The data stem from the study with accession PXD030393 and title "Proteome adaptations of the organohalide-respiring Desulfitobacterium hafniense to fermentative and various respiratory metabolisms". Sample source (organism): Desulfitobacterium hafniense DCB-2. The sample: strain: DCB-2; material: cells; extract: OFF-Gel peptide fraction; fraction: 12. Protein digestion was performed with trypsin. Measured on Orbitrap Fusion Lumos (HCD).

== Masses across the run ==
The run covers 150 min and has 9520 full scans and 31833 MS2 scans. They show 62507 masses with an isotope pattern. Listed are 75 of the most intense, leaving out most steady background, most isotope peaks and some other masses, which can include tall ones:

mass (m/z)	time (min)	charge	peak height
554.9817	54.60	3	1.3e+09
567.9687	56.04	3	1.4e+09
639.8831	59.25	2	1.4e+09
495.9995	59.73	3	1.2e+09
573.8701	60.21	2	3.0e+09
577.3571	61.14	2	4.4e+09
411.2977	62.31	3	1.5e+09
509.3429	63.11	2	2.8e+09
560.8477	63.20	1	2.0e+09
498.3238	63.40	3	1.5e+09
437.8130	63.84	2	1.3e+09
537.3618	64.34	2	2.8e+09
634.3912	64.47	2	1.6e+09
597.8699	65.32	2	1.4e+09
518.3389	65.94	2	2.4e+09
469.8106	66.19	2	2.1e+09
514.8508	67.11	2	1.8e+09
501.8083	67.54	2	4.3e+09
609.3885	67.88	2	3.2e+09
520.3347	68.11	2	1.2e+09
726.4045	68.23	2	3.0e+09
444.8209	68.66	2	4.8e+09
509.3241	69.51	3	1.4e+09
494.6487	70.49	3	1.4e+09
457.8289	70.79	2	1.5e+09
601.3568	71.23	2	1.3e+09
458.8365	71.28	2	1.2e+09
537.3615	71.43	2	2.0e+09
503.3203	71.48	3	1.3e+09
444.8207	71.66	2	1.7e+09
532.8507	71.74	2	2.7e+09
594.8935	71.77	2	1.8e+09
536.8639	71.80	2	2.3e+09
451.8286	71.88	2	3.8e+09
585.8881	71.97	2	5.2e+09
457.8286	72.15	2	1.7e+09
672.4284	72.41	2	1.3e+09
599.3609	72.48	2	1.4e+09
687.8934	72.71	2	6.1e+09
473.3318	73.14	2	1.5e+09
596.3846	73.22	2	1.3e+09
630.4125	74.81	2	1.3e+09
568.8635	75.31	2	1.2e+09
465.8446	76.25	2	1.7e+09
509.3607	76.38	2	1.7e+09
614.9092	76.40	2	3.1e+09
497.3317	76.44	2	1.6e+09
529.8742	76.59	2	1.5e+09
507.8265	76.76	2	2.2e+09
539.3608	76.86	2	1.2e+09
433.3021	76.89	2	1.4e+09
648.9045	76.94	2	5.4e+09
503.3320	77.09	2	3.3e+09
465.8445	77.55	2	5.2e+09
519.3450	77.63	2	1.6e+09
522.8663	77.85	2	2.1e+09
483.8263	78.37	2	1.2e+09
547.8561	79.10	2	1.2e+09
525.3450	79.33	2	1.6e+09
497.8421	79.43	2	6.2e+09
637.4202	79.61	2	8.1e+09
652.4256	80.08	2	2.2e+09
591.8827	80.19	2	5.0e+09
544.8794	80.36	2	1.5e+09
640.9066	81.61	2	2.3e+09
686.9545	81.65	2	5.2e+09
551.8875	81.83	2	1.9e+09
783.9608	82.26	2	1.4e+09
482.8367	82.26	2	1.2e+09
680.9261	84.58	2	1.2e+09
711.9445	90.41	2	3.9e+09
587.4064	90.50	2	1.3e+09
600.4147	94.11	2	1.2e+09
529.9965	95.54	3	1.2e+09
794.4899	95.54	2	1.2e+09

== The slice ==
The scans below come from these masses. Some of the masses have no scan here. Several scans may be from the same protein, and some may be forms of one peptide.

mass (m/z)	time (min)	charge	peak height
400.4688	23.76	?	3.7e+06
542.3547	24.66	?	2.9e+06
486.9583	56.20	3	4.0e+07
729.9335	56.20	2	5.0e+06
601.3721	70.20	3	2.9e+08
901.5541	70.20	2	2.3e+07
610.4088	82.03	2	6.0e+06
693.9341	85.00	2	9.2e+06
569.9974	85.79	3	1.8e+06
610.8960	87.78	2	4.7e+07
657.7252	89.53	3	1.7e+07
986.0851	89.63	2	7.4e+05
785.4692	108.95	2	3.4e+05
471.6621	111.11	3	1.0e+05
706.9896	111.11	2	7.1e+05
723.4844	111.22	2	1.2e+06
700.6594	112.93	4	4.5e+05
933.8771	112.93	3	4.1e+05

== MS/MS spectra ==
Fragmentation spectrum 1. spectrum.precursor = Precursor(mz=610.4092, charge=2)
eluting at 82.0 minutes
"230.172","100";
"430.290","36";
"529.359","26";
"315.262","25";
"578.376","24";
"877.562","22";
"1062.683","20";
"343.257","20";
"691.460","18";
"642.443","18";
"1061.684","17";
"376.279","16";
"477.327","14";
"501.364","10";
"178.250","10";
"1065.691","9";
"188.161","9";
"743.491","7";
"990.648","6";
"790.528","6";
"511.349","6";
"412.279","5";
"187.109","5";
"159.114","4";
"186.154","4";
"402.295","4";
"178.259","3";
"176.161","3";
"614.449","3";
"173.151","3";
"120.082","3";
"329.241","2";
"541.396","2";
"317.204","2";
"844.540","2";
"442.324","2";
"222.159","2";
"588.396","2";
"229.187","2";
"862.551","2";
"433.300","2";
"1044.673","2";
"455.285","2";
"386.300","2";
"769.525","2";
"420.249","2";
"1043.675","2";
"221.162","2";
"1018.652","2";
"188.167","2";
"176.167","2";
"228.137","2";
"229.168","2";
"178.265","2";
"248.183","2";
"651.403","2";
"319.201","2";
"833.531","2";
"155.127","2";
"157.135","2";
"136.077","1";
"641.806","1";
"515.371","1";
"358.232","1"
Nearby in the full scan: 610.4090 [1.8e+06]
Interpreted peaks:
376.279: y1
477.327: y2
578.376: y3
691.460: y4
790.528: y5
877.562: y6
343.257: b1
430.290: b2
529.359: b3
642.443: b4
743.491: b5
844.540: b6
412.279: b2-18
511.349: b3-18
315.262: a1
402.295: a2
501.364: a3
614.449: a4
159.114: int. SV-28
187.109: int. SV
230.172: tag ion
Sequences that fit:
#1 (tmt)-ISVITTK(tmt), confident

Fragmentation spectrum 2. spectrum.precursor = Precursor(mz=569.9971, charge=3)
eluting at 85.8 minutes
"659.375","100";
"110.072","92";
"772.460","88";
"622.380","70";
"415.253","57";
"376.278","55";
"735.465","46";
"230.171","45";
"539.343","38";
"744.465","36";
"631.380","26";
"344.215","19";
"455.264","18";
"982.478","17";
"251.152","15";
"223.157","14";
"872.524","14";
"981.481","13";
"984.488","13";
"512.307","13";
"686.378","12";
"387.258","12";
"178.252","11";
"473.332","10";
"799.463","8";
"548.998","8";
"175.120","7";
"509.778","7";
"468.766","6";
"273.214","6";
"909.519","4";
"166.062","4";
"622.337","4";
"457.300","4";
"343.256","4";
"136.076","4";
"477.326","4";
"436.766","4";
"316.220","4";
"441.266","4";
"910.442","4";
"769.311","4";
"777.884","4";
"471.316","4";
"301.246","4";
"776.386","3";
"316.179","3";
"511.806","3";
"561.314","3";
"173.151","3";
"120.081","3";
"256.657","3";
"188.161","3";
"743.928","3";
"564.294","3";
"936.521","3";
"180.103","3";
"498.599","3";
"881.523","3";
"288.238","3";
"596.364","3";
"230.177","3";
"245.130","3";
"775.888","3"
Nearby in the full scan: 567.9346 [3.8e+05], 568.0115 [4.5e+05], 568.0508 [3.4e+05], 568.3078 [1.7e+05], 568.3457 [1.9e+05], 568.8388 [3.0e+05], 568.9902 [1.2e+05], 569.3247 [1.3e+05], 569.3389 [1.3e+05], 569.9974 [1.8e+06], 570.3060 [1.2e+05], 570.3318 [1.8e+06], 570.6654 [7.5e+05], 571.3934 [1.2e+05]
Interpreted peaks:
376.278: y1
539.343: y2
686.378: y3
799.463: y4
936.521: y5
468.766: y5^2
344.215: b1
415.253: b2
512.307: b3
659.375: b4
772.460: b5
909.519: b6
455.264: b6^2
511.806: b7^2
622.380: y3-64
735.465: y4-64
872.524: y5-64
436.766: y5-64^2
316.220: a1
387.258: a2
631.380: a4
744.465: a5
881.523: a6
223.157: int. IH-28
245.130: int. PF
251.152: int. IH
110.072: immonium H
120.081: immonium F
136.076: immonium Y
230.171: tag ion
Sequences that fit:
#1 (tmt)-NAPFIHLM(ox)YK(tmt), confident

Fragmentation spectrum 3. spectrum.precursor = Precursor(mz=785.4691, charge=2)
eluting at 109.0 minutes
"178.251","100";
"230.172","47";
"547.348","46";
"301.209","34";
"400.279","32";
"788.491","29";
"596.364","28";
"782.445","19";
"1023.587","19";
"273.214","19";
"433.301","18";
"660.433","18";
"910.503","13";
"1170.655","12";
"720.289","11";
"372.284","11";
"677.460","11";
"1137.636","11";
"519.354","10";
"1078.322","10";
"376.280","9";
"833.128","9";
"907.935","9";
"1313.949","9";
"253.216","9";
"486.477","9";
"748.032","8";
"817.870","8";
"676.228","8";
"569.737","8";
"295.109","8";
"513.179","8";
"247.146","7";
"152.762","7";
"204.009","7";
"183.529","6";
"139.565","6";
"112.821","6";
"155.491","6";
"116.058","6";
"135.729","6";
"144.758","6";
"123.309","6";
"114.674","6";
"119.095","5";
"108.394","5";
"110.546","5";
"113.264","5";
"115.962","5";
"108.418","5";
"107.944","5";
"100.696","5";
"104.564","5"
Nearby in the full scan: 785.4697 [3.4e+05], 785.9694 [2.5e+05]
Interpreted peaks:
376.280: y1
433.301: y2
596.364: y3
782.445: y4
910.503: y5
1023.587: y6
1170.655: y7
301.209: b1
400.279: b2
547.348: b3
660.433: b4
788.491: b5
1137.636: b7
273.214: a1
372.284: a2
519.354: a3
247.146: int. VF
230.172: tag ion
Sequences that fit:
#1 (tmt)-AVFLQWYGK(tmt), confident

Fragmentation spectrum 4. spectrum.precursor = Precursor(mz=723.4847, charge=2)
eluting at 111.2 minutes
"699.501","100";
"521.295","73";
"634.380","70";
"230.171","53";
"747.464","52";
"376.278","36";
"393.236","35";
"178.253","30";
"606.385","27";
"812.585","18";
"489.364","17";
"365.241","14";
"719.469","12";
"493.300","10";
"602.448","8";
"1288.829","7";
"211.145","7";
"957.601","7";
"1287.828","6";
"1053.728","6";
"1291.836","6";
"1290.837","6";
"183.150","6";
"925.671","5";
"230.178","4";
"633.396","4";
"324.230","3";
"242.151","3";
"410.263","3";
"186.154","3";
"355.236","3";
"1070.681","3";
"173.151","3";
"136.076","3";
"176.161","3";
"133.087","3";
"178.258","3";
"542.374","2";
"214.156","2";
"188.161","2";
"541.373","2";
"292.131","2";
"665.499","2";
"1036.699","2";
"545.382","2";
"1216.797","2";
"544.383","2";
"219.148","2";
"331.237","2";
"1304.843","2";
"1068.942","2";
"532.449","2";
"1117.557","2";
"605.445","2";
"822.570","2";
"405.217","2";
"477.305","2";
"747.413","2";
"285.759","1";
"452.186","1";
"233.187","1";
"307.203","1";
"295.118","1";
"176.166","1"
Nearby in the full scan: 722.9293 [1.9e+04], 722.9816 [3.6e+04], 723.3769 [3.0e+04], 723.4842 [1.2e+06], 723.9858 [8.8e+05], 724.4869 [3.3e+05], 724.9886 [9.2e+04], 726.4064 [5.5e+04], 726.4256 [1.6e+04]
Interpreted peaks:
376.278: y1
489.364: y2
602.448: y3
699.501: y4
812.585: y5
925.671: y6
1053.728: y7
393.236: b1
521.295: b2
634.380: b3
747.464: b4
957.601: b6
1070.681: b7
1036.699: y7-17
365.241: a1
493.300: a2
606.385: a3
719.469: a4
183.150: int. IP-28
211.145: int. IP
214.156: int. QL-28
242.151: int. QL
324.230: int. LIP
355.236: int. QLI
136.076: immonium Y
230.171: tag ion
Sequences that fit:
#1 (tmt)-YQLIPLIK(tmt), confident

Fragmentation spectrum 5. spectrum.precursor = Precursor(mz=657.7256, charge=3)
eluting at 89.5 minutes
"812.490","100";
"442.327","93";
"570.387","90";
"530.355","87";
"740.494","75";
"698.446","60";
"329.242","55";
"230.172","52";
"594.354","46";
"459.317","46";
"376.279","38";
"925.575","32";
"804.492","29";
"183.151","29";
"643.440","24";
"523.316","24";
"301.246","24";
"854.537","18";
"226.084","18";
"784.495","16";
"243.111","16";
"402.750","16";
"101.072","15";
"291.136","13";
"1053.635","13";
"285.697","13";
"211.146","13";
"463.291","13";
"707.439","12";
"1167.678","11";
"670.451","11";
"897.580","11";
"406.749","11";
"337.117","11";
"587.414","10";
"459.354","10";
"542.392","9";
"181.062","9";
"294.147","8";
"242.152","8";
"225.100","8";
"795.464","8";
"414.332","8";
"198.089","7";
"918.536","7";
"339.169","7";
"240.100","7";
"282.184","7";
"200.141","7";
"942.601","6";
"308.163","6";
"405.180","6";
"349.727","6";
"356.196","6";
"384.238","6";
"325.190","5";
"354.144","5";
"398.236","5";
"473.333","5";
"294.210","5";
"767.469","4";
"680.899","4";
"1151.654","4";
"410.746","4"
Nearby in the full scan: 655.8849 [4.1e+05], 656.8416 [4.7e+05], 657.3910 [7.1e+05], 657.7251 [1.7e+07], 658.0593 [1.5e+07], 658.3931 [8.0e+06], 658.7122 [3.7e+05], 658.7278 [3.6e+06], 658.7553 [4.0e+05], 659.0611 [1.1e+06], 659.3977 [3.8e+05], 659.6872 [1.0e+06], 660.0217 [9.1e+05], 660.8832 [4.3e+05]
Interpreted peaks:
376.279: y1
523.316: y2
594.354: y3
707.439: y4
804.492: y5
402.750: y5^2
918.536: y6
329.242: b1
442.327: b2
570.387: b3
698.446: b4
812.490: b5
925.575: b6
1053.635: b7
1167.678: b8
459.317: y2-64
530.355: y3-64
643.440: y4-64
740.494: y5-64
854.537: y6-64
795.464: b5-17
301.246: a1
414.332: a2
542.392: a3
670.451: a4
784.495: a5
897.580: a6
183.151: int. PL-28
211.146: int. PL
242.152: int. IQ
243.111: int. QN
282.184: int. PLA
325.190: int. NPL
356.196: int. QNL
101.072: immonium Q
230.172: tag ion
Sequences that fit:
#1 (tmt)-VIQQNLQNPLAM(ox)K(tmt), confident

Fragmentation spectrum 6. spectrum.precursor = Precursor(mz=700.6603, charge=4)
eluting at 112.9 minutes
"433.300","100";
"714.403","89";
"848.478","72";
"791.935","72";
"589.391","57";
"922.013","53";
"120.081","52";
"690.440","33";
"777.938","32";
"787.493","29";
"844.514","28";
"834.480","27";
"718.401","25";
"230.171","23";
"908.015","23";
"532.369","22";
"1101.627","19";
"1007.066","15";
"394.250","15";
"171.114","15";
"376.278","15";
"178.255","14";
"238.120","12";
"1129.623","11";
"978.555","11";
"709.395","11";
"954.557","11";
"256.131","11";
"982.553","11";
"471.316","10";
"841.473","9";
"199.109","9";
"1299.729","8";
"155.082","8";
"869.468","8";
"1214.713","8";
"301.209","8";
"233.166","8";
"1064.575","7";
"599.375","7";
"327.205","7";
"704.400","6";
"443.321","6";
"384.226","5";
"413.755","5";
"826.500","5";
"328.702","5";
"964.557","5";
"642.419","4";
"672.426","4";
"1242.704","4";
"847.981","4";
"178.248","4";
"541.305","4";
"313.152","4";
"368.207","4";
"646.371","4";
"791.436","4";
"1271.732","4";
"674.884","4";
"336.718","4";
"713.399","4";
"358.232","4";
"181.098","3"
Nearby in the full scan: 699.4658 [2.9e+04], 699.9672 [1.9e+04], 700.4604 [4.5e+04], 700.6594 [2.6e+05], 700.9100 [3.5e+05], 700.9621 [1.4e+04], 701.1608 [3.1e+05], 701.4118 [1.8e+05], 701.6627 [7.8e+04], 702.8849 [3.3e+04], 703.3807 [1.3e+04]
Interpreted peaks:
376.278: y1
433.300: y2
532.369: y3
589.391: y4
690.440: y5
787.493: y6
394.250: y6^2
844.514: y7
301.209: b1
358.232: b2
471.316: b3
599.375: b4
714.403: b5
541.305: b8^2
646.371: b10^2
674.884: b11^2
718.401: b12^2
791.935: b13^2
848.478: b14^2
922.013: b15^2
978.555: b16^2
1007.066: b17^2
672.426: y5-18
336.718: y5-18^2
826.500: y7-18
413.755: y7-18^2
1064.575: b8-17
709.395: b12-18^2
443.321: a3
155.082: int. GP
171.114: int. GL
181.098: int. PT-18
199.109: int. PT
238.120: int. GPT-18
256.131: int. GPT
313.152: int. GPTG
368.207: int. PNR
120.081: immonium F
230.171: tag ion
Sequences that fit:
#1 (tmt)-AGLQDPNRPLGSFLFLGPTGVGK(tmt), confident

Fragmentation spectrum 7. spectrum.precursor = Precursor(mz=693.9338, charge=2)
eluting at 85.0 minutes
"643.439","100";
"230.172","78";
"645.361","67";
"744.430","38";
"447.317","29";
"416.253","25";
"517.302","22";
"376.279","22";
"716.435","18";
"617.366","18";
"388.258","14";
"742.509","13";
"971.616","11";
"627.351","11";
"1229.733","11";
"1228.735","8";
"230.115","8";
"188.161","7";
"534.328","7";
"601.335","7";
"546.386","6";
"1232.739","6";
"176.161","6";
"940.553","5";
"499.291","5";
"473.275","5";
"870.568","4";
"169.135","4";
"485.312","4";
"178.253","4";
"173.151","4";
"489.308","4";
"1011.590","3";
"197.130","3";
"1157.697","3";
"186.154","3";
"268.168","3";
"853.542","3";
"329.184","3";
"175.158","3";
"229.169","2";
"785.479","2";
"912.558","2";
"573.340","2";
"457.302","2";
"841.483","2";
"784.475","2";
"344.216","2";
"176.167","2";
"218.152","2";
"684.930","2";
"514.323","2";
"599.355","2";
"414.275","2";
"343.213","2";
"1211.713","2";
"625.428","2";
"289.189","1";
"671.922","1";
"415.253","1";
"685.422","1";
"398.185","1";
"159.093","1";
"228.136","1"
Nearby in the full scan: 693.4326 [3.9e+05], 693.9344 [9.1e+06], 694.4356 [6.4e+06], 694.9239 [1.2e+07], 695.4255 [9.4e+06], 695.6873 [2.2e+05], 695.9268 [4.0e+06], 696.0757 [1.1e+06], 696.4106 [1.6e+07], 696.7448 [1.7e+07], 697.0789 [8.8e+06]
Interpreted peaks:
376.279: y1
447.317: y2
546.386: y3
643.439: y4
742.509: y5
870.568: y6
971.616: y7
416.253: b1
517.302: b2
645.361: b3
744.430: b4
841.483: b5
940.553: b6
1011.590: b7
625.428: y4-18
853.542: y6-17
499.291: b2-18
627.351: b3-18
388.258: a1
489.308: a2
617.366: a3
716.435: a4
912.558: a6
684.930: precursor-18^2
685.422: precursor-17^2
169.135: int. VP-28
197.130: int. VP
228.136: int. QV
230.115: int. TQ
268.168: int. PVA
329.184: int. TQV
159.093: immonium W
230.172: tag ion
Sequences that fit:
#1 (tmt)-WTQVPVAK(tmt), confident

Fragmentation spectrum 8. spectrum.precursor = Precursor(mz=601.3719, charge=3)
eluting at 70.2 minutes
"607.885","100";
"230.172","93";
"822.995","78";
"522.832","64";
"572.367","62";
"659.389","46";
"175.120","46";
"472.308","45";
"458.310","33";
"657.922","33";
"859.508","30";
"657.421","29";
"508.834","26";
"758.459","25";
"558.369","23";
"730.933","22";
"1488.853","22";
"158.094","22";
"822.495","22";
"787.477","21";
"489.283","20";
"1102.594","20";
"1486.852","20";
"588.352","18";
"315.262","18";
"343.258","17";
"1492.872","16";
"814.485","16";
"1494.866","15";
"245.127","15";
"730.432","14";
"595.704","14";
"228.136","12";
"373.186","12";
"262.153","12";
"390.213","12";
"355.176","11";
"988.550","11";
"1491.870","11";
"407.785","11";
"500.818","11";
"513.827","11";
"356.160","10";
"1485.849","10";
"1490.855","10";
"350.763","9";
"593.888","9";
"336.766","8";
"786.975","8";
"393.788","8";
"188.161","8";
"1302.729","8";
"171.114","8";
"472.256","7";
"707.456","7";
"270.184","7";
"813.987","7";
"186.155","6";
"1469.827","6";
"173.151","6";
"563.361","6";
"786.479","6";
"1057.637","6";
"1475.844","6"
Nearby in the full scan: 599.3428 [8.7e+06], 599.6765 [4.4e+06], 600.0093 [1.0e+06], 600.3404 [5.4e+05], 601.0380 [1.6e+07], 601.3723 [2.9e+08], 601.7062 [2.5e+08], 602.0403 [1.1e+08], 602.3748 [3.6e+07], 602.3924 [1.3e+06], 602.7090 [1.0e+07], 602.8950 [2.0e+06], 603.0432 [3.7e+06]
Interpreted peaks:
175.120: y1
262.153: y2
390.213: y3
489.283: y4
588.352: y5
659.389: y6
758.459: y7
859.508: y8
988.550: y9
1102.594: y10
730.432: y11^2
343.258: b1
350.763: b2^2
407.785: b3^2
472.308: b4^2
522.832: b5^2
572.367: b6^2
607.885: b7^2
657.421: b8^2
158.094: y1-17
245.127: y2-17
373.186: y3-17
472.256: y4-17
513.827: b5-18^2
563.361: b6-18^2
315.262: a1
595.704: precursor-17^3
171.114: int. VA
228.136: int. VQ
270.184: int. VAV
230.172: tag ion
657.922: b8^2 M+1
730.933: y11^2 M+1
Sequences that fit:
#1 (tmt)-LK(tmt)NETVAVVQSR, confident

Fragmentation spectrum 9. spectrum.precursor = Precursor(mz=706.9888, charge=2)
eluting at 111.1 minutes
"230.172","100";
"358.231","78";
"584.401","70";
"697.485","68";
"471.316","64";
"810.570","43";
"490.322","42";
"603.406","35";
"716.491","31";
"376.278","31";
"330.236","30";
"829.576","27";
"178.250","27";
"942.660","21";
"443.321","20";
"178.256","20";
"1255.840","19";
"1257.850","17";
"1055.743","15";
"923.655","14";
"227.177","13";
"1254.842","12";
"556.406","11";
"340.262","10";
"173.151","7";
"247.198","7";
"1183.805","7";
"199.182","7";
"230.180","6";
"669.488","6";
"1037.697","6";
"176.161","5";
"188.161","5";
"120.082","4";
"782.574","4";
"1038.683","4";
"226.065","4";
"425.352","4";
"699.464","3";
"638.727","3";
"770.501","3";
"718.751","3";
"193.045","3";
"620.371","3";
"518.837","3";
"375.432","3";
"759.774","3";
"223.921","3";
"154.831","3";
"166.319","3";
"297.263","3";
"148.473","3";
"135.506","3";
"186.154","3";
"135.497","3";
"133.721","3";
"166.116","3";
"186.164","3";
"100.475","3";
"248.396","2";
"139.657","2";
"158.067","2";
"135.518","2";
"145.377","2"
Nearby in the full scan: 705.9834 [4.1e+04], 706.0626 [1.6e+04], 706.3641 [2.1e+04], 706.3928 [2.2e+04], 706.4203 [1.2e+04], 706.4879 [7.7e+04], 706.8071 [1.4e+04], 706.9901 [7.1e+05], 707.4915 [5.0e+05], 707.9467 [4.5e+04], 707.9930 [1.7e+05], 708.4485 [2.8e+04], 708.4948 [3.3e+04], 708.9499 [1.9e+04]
Interpreted peaks:
376.278: y1
490.322: y2
603.406: y3
716.491: y4
829.576: y5
942.660: y6
1055.743: y7
358.231: b1
471.316: b2
584.401: b3
697.485: b4
810.570: b5
923.655: b6
1037.697: b7
699.464: y4-17
330.236: a1
443.321: a2
556.406: a3
669.488: a4
782.574: a5
199.182: int. LL-28
227.177: int. LL
340.262: int. LLL
230.172: tag ion
Sequences that fit:
#1 (tmt)-QLLLLINK(tmt), confident

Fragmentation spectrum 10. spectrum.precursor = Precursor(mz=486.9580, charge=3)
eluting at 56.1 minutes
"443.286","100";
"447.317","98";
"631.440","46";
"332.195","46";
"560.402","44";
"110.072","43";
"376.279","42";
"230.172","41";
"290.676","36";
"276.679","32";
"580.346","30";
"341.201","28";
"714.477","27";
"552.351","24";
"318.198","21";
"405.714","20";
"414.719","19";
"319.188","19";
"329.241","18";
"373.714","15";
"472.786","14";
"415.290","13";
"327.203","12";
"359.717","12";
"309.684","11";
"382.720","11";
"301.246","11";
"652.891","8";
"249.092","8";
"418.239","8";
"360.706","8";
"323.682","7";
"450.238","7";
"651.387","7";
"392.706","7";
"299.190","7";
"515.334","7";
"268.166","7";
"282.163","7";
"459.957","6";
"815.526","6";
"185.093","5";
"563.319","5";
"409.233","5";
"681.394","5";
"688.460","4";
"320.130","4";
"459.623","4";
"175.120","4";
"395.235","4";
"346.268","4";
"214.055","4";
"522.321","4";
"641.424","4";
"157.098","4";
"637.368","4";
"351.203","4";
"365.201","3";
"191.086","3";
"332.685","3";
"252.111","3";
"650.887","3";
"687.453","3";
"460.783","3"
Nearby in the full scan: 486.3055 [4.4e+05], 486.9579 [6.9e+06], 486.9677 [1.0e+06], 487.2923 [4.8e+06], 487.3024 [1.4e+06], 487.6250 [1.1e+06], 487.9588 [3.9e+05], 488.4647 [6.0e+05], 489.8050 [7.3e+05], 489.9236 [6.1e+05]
Interpreted peaks:
376.279: y1
447.317: y2
560.402: y3
631.440: y4
329.241: b1
443.286: b2
580.346: b3
290.676: b3^2
681.394: b4
341.201: b4^2
414.719: b5^2
450.238: b6^2
714.477: y5-64
815.526: y6-64
563.319: b3-17
282.163: b3-17^2
332.195: b4-18^2
332.685: b4-17^2
405.714: b5-18^2
301.246: a1
415.290: a2
552.351: a3
249.092: int. TM(ox)
252.111: int. NH
320.130: int. TM(ox)A
110.072: immonium H
230.172: tag ion
Sequences that fit:
#1 (tmt)-VNHTM(ox)ALAK(tmt), confident

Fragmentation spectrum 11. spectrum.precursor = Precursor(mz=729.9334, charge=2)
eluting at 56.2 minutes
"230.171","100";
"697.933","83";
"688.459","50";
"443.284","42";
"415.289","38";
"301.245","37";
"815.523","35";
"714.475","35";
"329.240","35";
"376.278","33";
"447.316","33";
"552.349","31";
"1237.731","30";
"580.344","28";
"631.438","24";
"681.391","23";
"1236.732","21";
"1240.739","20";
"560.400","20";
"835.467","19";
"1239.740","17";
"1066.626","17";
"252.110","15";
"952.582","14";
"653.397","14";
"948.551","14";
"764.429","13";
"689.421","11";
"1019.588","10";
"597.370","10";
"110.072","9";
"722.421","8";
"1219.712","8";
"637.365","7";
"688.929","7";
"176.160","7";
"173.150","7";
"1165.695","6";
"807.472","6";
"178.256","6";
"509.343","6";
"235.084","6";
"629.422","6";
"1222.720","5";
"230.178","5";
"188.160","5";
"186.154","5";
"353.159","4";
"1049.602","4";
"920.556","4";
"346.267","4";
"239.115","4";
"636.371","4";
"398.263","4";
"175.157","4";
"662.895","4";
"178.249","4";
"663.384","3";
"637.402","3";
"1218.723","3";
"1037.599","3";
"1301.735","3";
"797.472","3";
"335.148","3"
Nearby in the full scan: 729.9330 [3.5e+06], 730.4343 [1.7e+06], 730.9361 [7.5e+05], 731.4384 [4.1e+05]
Same neutral mass as scan 10, at another charge and at about the same time. Recurring here: scan 10's b1, b2, b3, b4, y1, y2, y3 and y4.
Interpreted peaks:
376.278: y1
447.316: y2
560.400: y3
631.438: y4
329.240: b1
443.284: b2
580.344: b3
681.391: b4
714.475: y5-64
815.523: y6-64
952.582: y7-64
1066.626: y8-64
663.384: b4-18
764.429: b5-64
835.467: b6-64
948.551: b7-64
1019.588: b8-64
301.245: a1
415.289: a2
552.349: a3
653.397: a4
697.933: precursor-64^2
335.148: int. NHT-18
353.159: int. NHT
110.072: immonium H
230.171: tag ion
Sequences that fit:
#1 (tmt)-VNHTM(ox)ALAK(tmt), confident

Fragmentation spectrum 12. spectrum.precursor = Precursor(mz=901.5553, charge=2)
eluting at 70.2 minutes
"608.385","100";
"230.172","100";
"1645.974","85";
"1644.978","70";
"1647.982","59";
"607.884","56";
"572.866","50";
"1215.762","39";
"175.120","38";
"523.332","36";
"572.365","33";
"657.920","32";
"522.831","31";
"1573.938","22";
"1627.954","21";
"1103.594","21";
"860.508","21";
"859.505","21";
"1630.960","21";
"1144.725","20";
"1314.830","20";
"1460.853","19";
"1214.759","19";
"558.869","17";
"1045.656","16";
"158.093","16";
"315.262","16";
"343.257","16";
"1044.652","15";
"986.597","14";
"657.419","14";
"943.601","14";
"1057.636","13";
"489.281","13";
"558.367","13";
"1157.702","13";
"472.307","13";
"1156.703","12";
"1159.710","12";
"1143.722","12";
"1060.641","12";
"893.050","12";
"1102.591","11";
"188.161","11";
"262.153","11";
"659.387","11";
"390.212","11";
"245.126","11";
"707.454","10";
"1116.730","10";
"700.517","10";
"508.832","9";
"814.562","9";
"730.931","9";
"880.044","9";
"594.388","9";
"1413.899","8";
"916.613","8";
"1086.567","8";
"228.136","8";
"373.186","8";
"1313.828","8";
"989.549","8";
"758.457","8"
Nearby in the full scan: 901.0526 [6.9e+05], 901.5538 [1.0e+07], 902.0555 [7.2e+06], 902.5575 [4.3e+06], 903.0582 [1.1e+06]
Same neutral mass as scan 8, at another charge and at about the same time. The peaks in common include that scan's y1, y2, y3, y4, y6, y7, y8 and y10.
Interpreted peaks:
175.120: y1
262.153: y2
390.212: y3
489.281: y4
659.387: y6
758.457: y7
859.505: y8
1102.591: y10
343.257: b1
700.517: b2
814.562: b3
943.601: b4
1044.652: b5
1143.722: b6
572.365: b6^2
1214.759: b7
607.884: b7^2
1313.828: b8
657.419: b8^2
158.093: y1-17
245.126: y2-17
373.186: y3-17
315.262: a1
230.172: tag ion
860.508: y8 M+1
1045.656: b5 M+1
Sequences that fit:
#1 (tmt)-LK(tmt)NETVAVVQSR, confident

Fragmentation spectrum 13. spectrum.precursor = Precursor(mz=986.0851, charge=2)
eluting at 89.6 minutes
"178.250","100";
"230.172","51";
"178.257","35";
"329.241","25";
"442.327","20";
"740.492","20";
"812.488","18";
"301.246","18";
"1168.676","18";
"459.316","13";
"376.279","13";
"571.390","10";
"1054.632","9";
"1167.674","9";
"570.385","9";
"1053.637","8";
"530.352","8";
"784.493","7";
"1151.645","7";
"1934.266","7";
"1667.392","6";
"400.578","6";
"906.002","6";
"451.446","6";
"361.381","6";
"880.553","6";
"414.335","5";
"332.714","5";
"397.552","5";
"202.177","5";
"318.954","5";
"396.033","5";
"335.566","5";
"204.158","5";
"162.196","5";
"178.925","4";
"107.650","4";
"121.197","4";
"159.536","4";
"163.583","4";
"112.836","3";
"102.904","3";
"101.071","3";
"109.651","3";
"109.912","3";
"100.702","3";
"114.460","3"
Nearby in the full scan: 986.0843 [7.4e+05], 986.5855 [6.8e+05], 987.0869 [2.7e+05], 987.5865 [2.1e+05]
The same neutral mass as scan 5, at another charge and at about the same time. The peaks in common include scan 5's b1, b2, b3, b5, b7, b8 and y1.
Interpreted peaks:
376.279: y1
329.241: b1
442.327: b2
570.385: b3
812.488: b5
1053.637: b7
1167.674: b8
459.316: y2-64
530.352: y3-64
740.492: y5-64
301.246: a1
414.335: a2
784.493: a5
101.071: immonium Q
230.172: tag ion
1054.632: b7 M+1
Sequences that fit:
#1 (tmt)-VIQQNLQNPLAM(ox)K(tmt), confident

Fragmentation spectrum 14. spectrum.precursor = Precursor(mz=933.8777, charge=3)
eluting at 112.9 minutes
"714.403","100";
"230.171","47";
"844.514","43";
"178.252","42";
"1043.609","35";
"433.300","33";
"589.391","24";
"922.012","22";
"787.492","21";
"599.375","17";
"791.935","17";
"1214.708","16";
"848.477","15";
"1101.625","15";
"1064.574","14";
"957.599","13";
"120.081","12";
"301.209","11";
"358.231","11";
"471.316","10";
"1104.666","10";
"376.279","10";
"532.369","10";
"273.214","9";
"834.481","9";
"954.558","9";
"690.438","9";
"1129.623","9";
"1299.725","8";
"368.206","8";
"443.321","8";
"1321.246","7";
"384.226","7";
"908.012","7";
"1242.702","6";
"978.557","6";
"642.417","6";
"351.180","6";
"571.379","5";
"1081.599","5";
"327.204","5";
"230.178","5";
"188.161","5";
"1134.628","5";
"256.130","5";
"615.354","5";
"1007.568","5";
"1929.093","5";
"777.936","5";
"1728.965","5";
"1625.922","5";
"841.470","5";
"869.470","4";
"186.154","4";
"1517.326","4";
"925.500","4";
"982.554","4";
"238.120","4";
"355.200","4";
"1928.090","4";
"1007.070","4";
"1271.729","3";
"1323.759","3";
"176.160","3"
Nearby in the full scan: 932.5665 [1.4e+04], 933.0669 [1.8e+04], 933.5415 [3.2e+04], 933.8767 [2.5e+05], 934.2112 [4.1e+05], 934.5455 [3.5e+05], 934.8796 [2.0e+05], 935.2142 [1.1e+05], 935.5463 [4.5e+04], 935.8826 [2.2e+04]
The same neutral mass as scan 6, at another charge and at about the same time. Shared peaks include scan 6's b17^2, y1, y2, y3, y4, y5, y6 and y7.
Interpreted peaks:
376.279: y1
433.300: y2
532.369: y3
589.391: y4
690.438: y5
787.492: y6
844.514: y7
957.599: y8
1104.666: y9
1043.609: y18^2
301.209: b1
358.231: b2
471.316: b3
599.375: b4
714.403: b5
925.500: b7
1081.599: b8
791.935: b13^2
848.477: b14^2
922.012: b15^2
978.557: b16^2
1007.070: b17^2
1134.628: b20^2
571.379: y4-18
1064.574: b8-17
273.214: a1
443.321: a3
238.120: int. GPT-18
256.130: int. GPT
355.200: int. PLGS
368.206: int. PNR
615.354: int. PLGSFL
120.081: immonium F
230.171: tag ion
1007.568: b17^2 M+1
Sequences that fit:
#1 (tmt)-AGLQDPNRPLGSFLFLGPTGVGK(tmt), confident

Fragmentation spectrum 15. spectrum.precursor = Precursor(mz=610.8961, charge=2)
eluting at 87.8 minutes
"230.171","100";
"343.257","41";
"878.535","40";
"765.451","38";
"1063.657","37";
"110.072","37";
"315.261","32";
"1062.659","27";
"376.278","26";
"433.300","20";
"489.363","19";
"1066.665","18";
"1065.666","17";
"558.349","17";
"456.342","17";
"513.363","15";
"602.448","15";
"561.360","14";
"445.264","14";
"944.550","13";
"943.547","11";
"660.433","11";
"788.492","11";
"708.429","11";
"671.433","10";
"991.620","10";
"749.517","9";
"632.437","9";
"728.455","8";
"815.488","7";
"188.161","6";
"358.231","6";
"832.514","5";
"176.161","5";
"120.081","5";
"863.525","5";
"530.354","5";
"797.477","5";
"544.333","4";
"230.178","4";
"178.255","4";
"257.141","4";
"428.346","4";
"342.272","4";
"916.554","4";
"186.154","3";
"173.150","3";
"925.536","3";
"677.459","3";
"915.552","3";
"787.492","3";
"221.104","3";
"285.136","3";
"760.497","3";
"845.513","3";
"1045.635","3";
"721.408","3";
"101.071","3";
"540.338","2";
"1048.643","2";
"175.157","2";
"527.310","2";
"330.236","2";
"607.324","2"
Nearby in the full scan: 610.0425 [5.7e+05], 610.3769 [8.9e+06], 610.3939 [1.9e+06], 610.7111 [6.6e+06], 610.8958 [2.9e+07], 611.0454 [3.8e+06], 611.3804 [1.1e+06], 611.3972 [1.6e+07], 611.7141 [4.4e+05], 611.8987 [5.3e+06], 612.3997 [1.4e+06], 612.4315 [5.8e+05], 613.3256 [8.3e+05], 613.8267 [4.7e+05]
Interpreted peaks:
376.278: y1
433.300: y2
561.360: y3
708.429: y4
765.451: y5
878.535: y6
343.257: b1
456.342: b2
513.363: b3
660.433: b4
788.492: b5
845.513: b6
544.333: y3-17
315.261: a1
428.346: a2
632.437: a4
760.497: a5
101.071: immonium Q
120.081: immonium F
230.171: tag ion
Sequences that fit:
#1 (tmt)-IIGFQGK(tmt), confident
Probably co-isolated: (tmt)-QSIIGSQHFIIK(tmt) (3+), giving b2 445.264, y2 489.363, b3 558.349, y3 602.448, b4 671.433, b5 728.455, y4 749.517, b6 815.488, b7 943.547

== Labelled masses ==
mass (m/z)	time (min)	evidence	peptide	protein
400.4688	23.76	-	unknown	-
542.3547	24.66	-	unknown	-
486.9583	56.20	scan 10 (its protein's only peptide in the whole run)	(tmt)-VNHTM(ox)ALAK(tmt)	C_GCAxxG_C_C family protein (B8G142) (rests on one peptide)
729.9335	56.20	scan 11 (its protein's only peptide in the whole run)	(tmt)-VNHTM(ox)ALAK(tmt)	C_GCAxxG_C_C family protein (B8G142) (rests on one peptide)
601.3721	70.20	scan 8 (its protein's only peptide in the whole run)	(tmt)-LK(tmt)NETVAVVQSR	Formiminotransferase-cyclodeaminase (B8FQ52) (rests on one peptide)
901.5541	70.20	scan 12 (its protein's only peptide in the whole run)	(tmt)-LK(tmt)NETVAVVQSR	Formiminotransferase-cyclodeaminase (B8FQ52) (rests on one peptide)
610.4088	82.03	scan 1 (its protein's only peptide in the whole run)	(tmt)-ISVITTK(tmt)	Transcriptional regulator, GntR family (B8FSU5) (rests on one peptide)
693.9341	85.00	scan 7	(tmt)-WTQVPVAK(tmt)	clpB
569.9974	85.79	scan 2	(tmt)-NAPFIHLM(ox)YK(tmt)	Serine/threonine protein kinase (B8FRF8)
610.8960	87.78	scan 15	(tmt)-IIGFQGK(tmt)	Zinc metalloprotease (B8FR30)
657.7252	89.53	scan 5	(tmt)-VIQQNLQNPLAM(ox)K(tmt)	clpB
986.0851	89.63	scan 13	(tmt)-VIQQNLQNPLAM(ox)K(tmt)	clpB
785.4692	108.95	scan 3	(tmt)-AVFLQWYGK(tmt)	Serine/threonine protein kinase (B8FRF8)
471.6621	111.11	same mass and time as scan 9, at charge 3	(tmt)-QLLLLINK(tmt)	Serine/threonine protein kinase (B8FRF8)
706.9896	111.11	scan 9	(tmt)-QLLLLINK(tmt)	Serine/threonine protein kinase (B8FRF8)
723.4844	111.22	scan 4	(tmt)-YQLIPLIK(tmt)	Serine/threonine protein kinase (B8FRF8)
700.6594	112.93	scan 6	(tmt)-AGLQDPNRPLGSFLFLGPTGVGK(tmt)	clpB
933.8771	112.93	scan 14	(tmt)-AGLQDPNRPLGSFLFLGPTGVGK(tmt)	clpB

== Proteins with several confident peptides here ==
- Scans 2, 3, 4 and 9: 4 peptides of Serine/threonine protein kinase (Dhaf_2036, B8FRF8). These scans cover residues 148-157, 165-172, 269-276 and 306-314 of its 709 residues.
- Scans 5, 6, 7, 13 and 14: 3 peptides of Chaperone protein ClpB (clpB, B8FXB9). These scans cover residues 546-553, 592-614 and 824-836 of its 864 residues.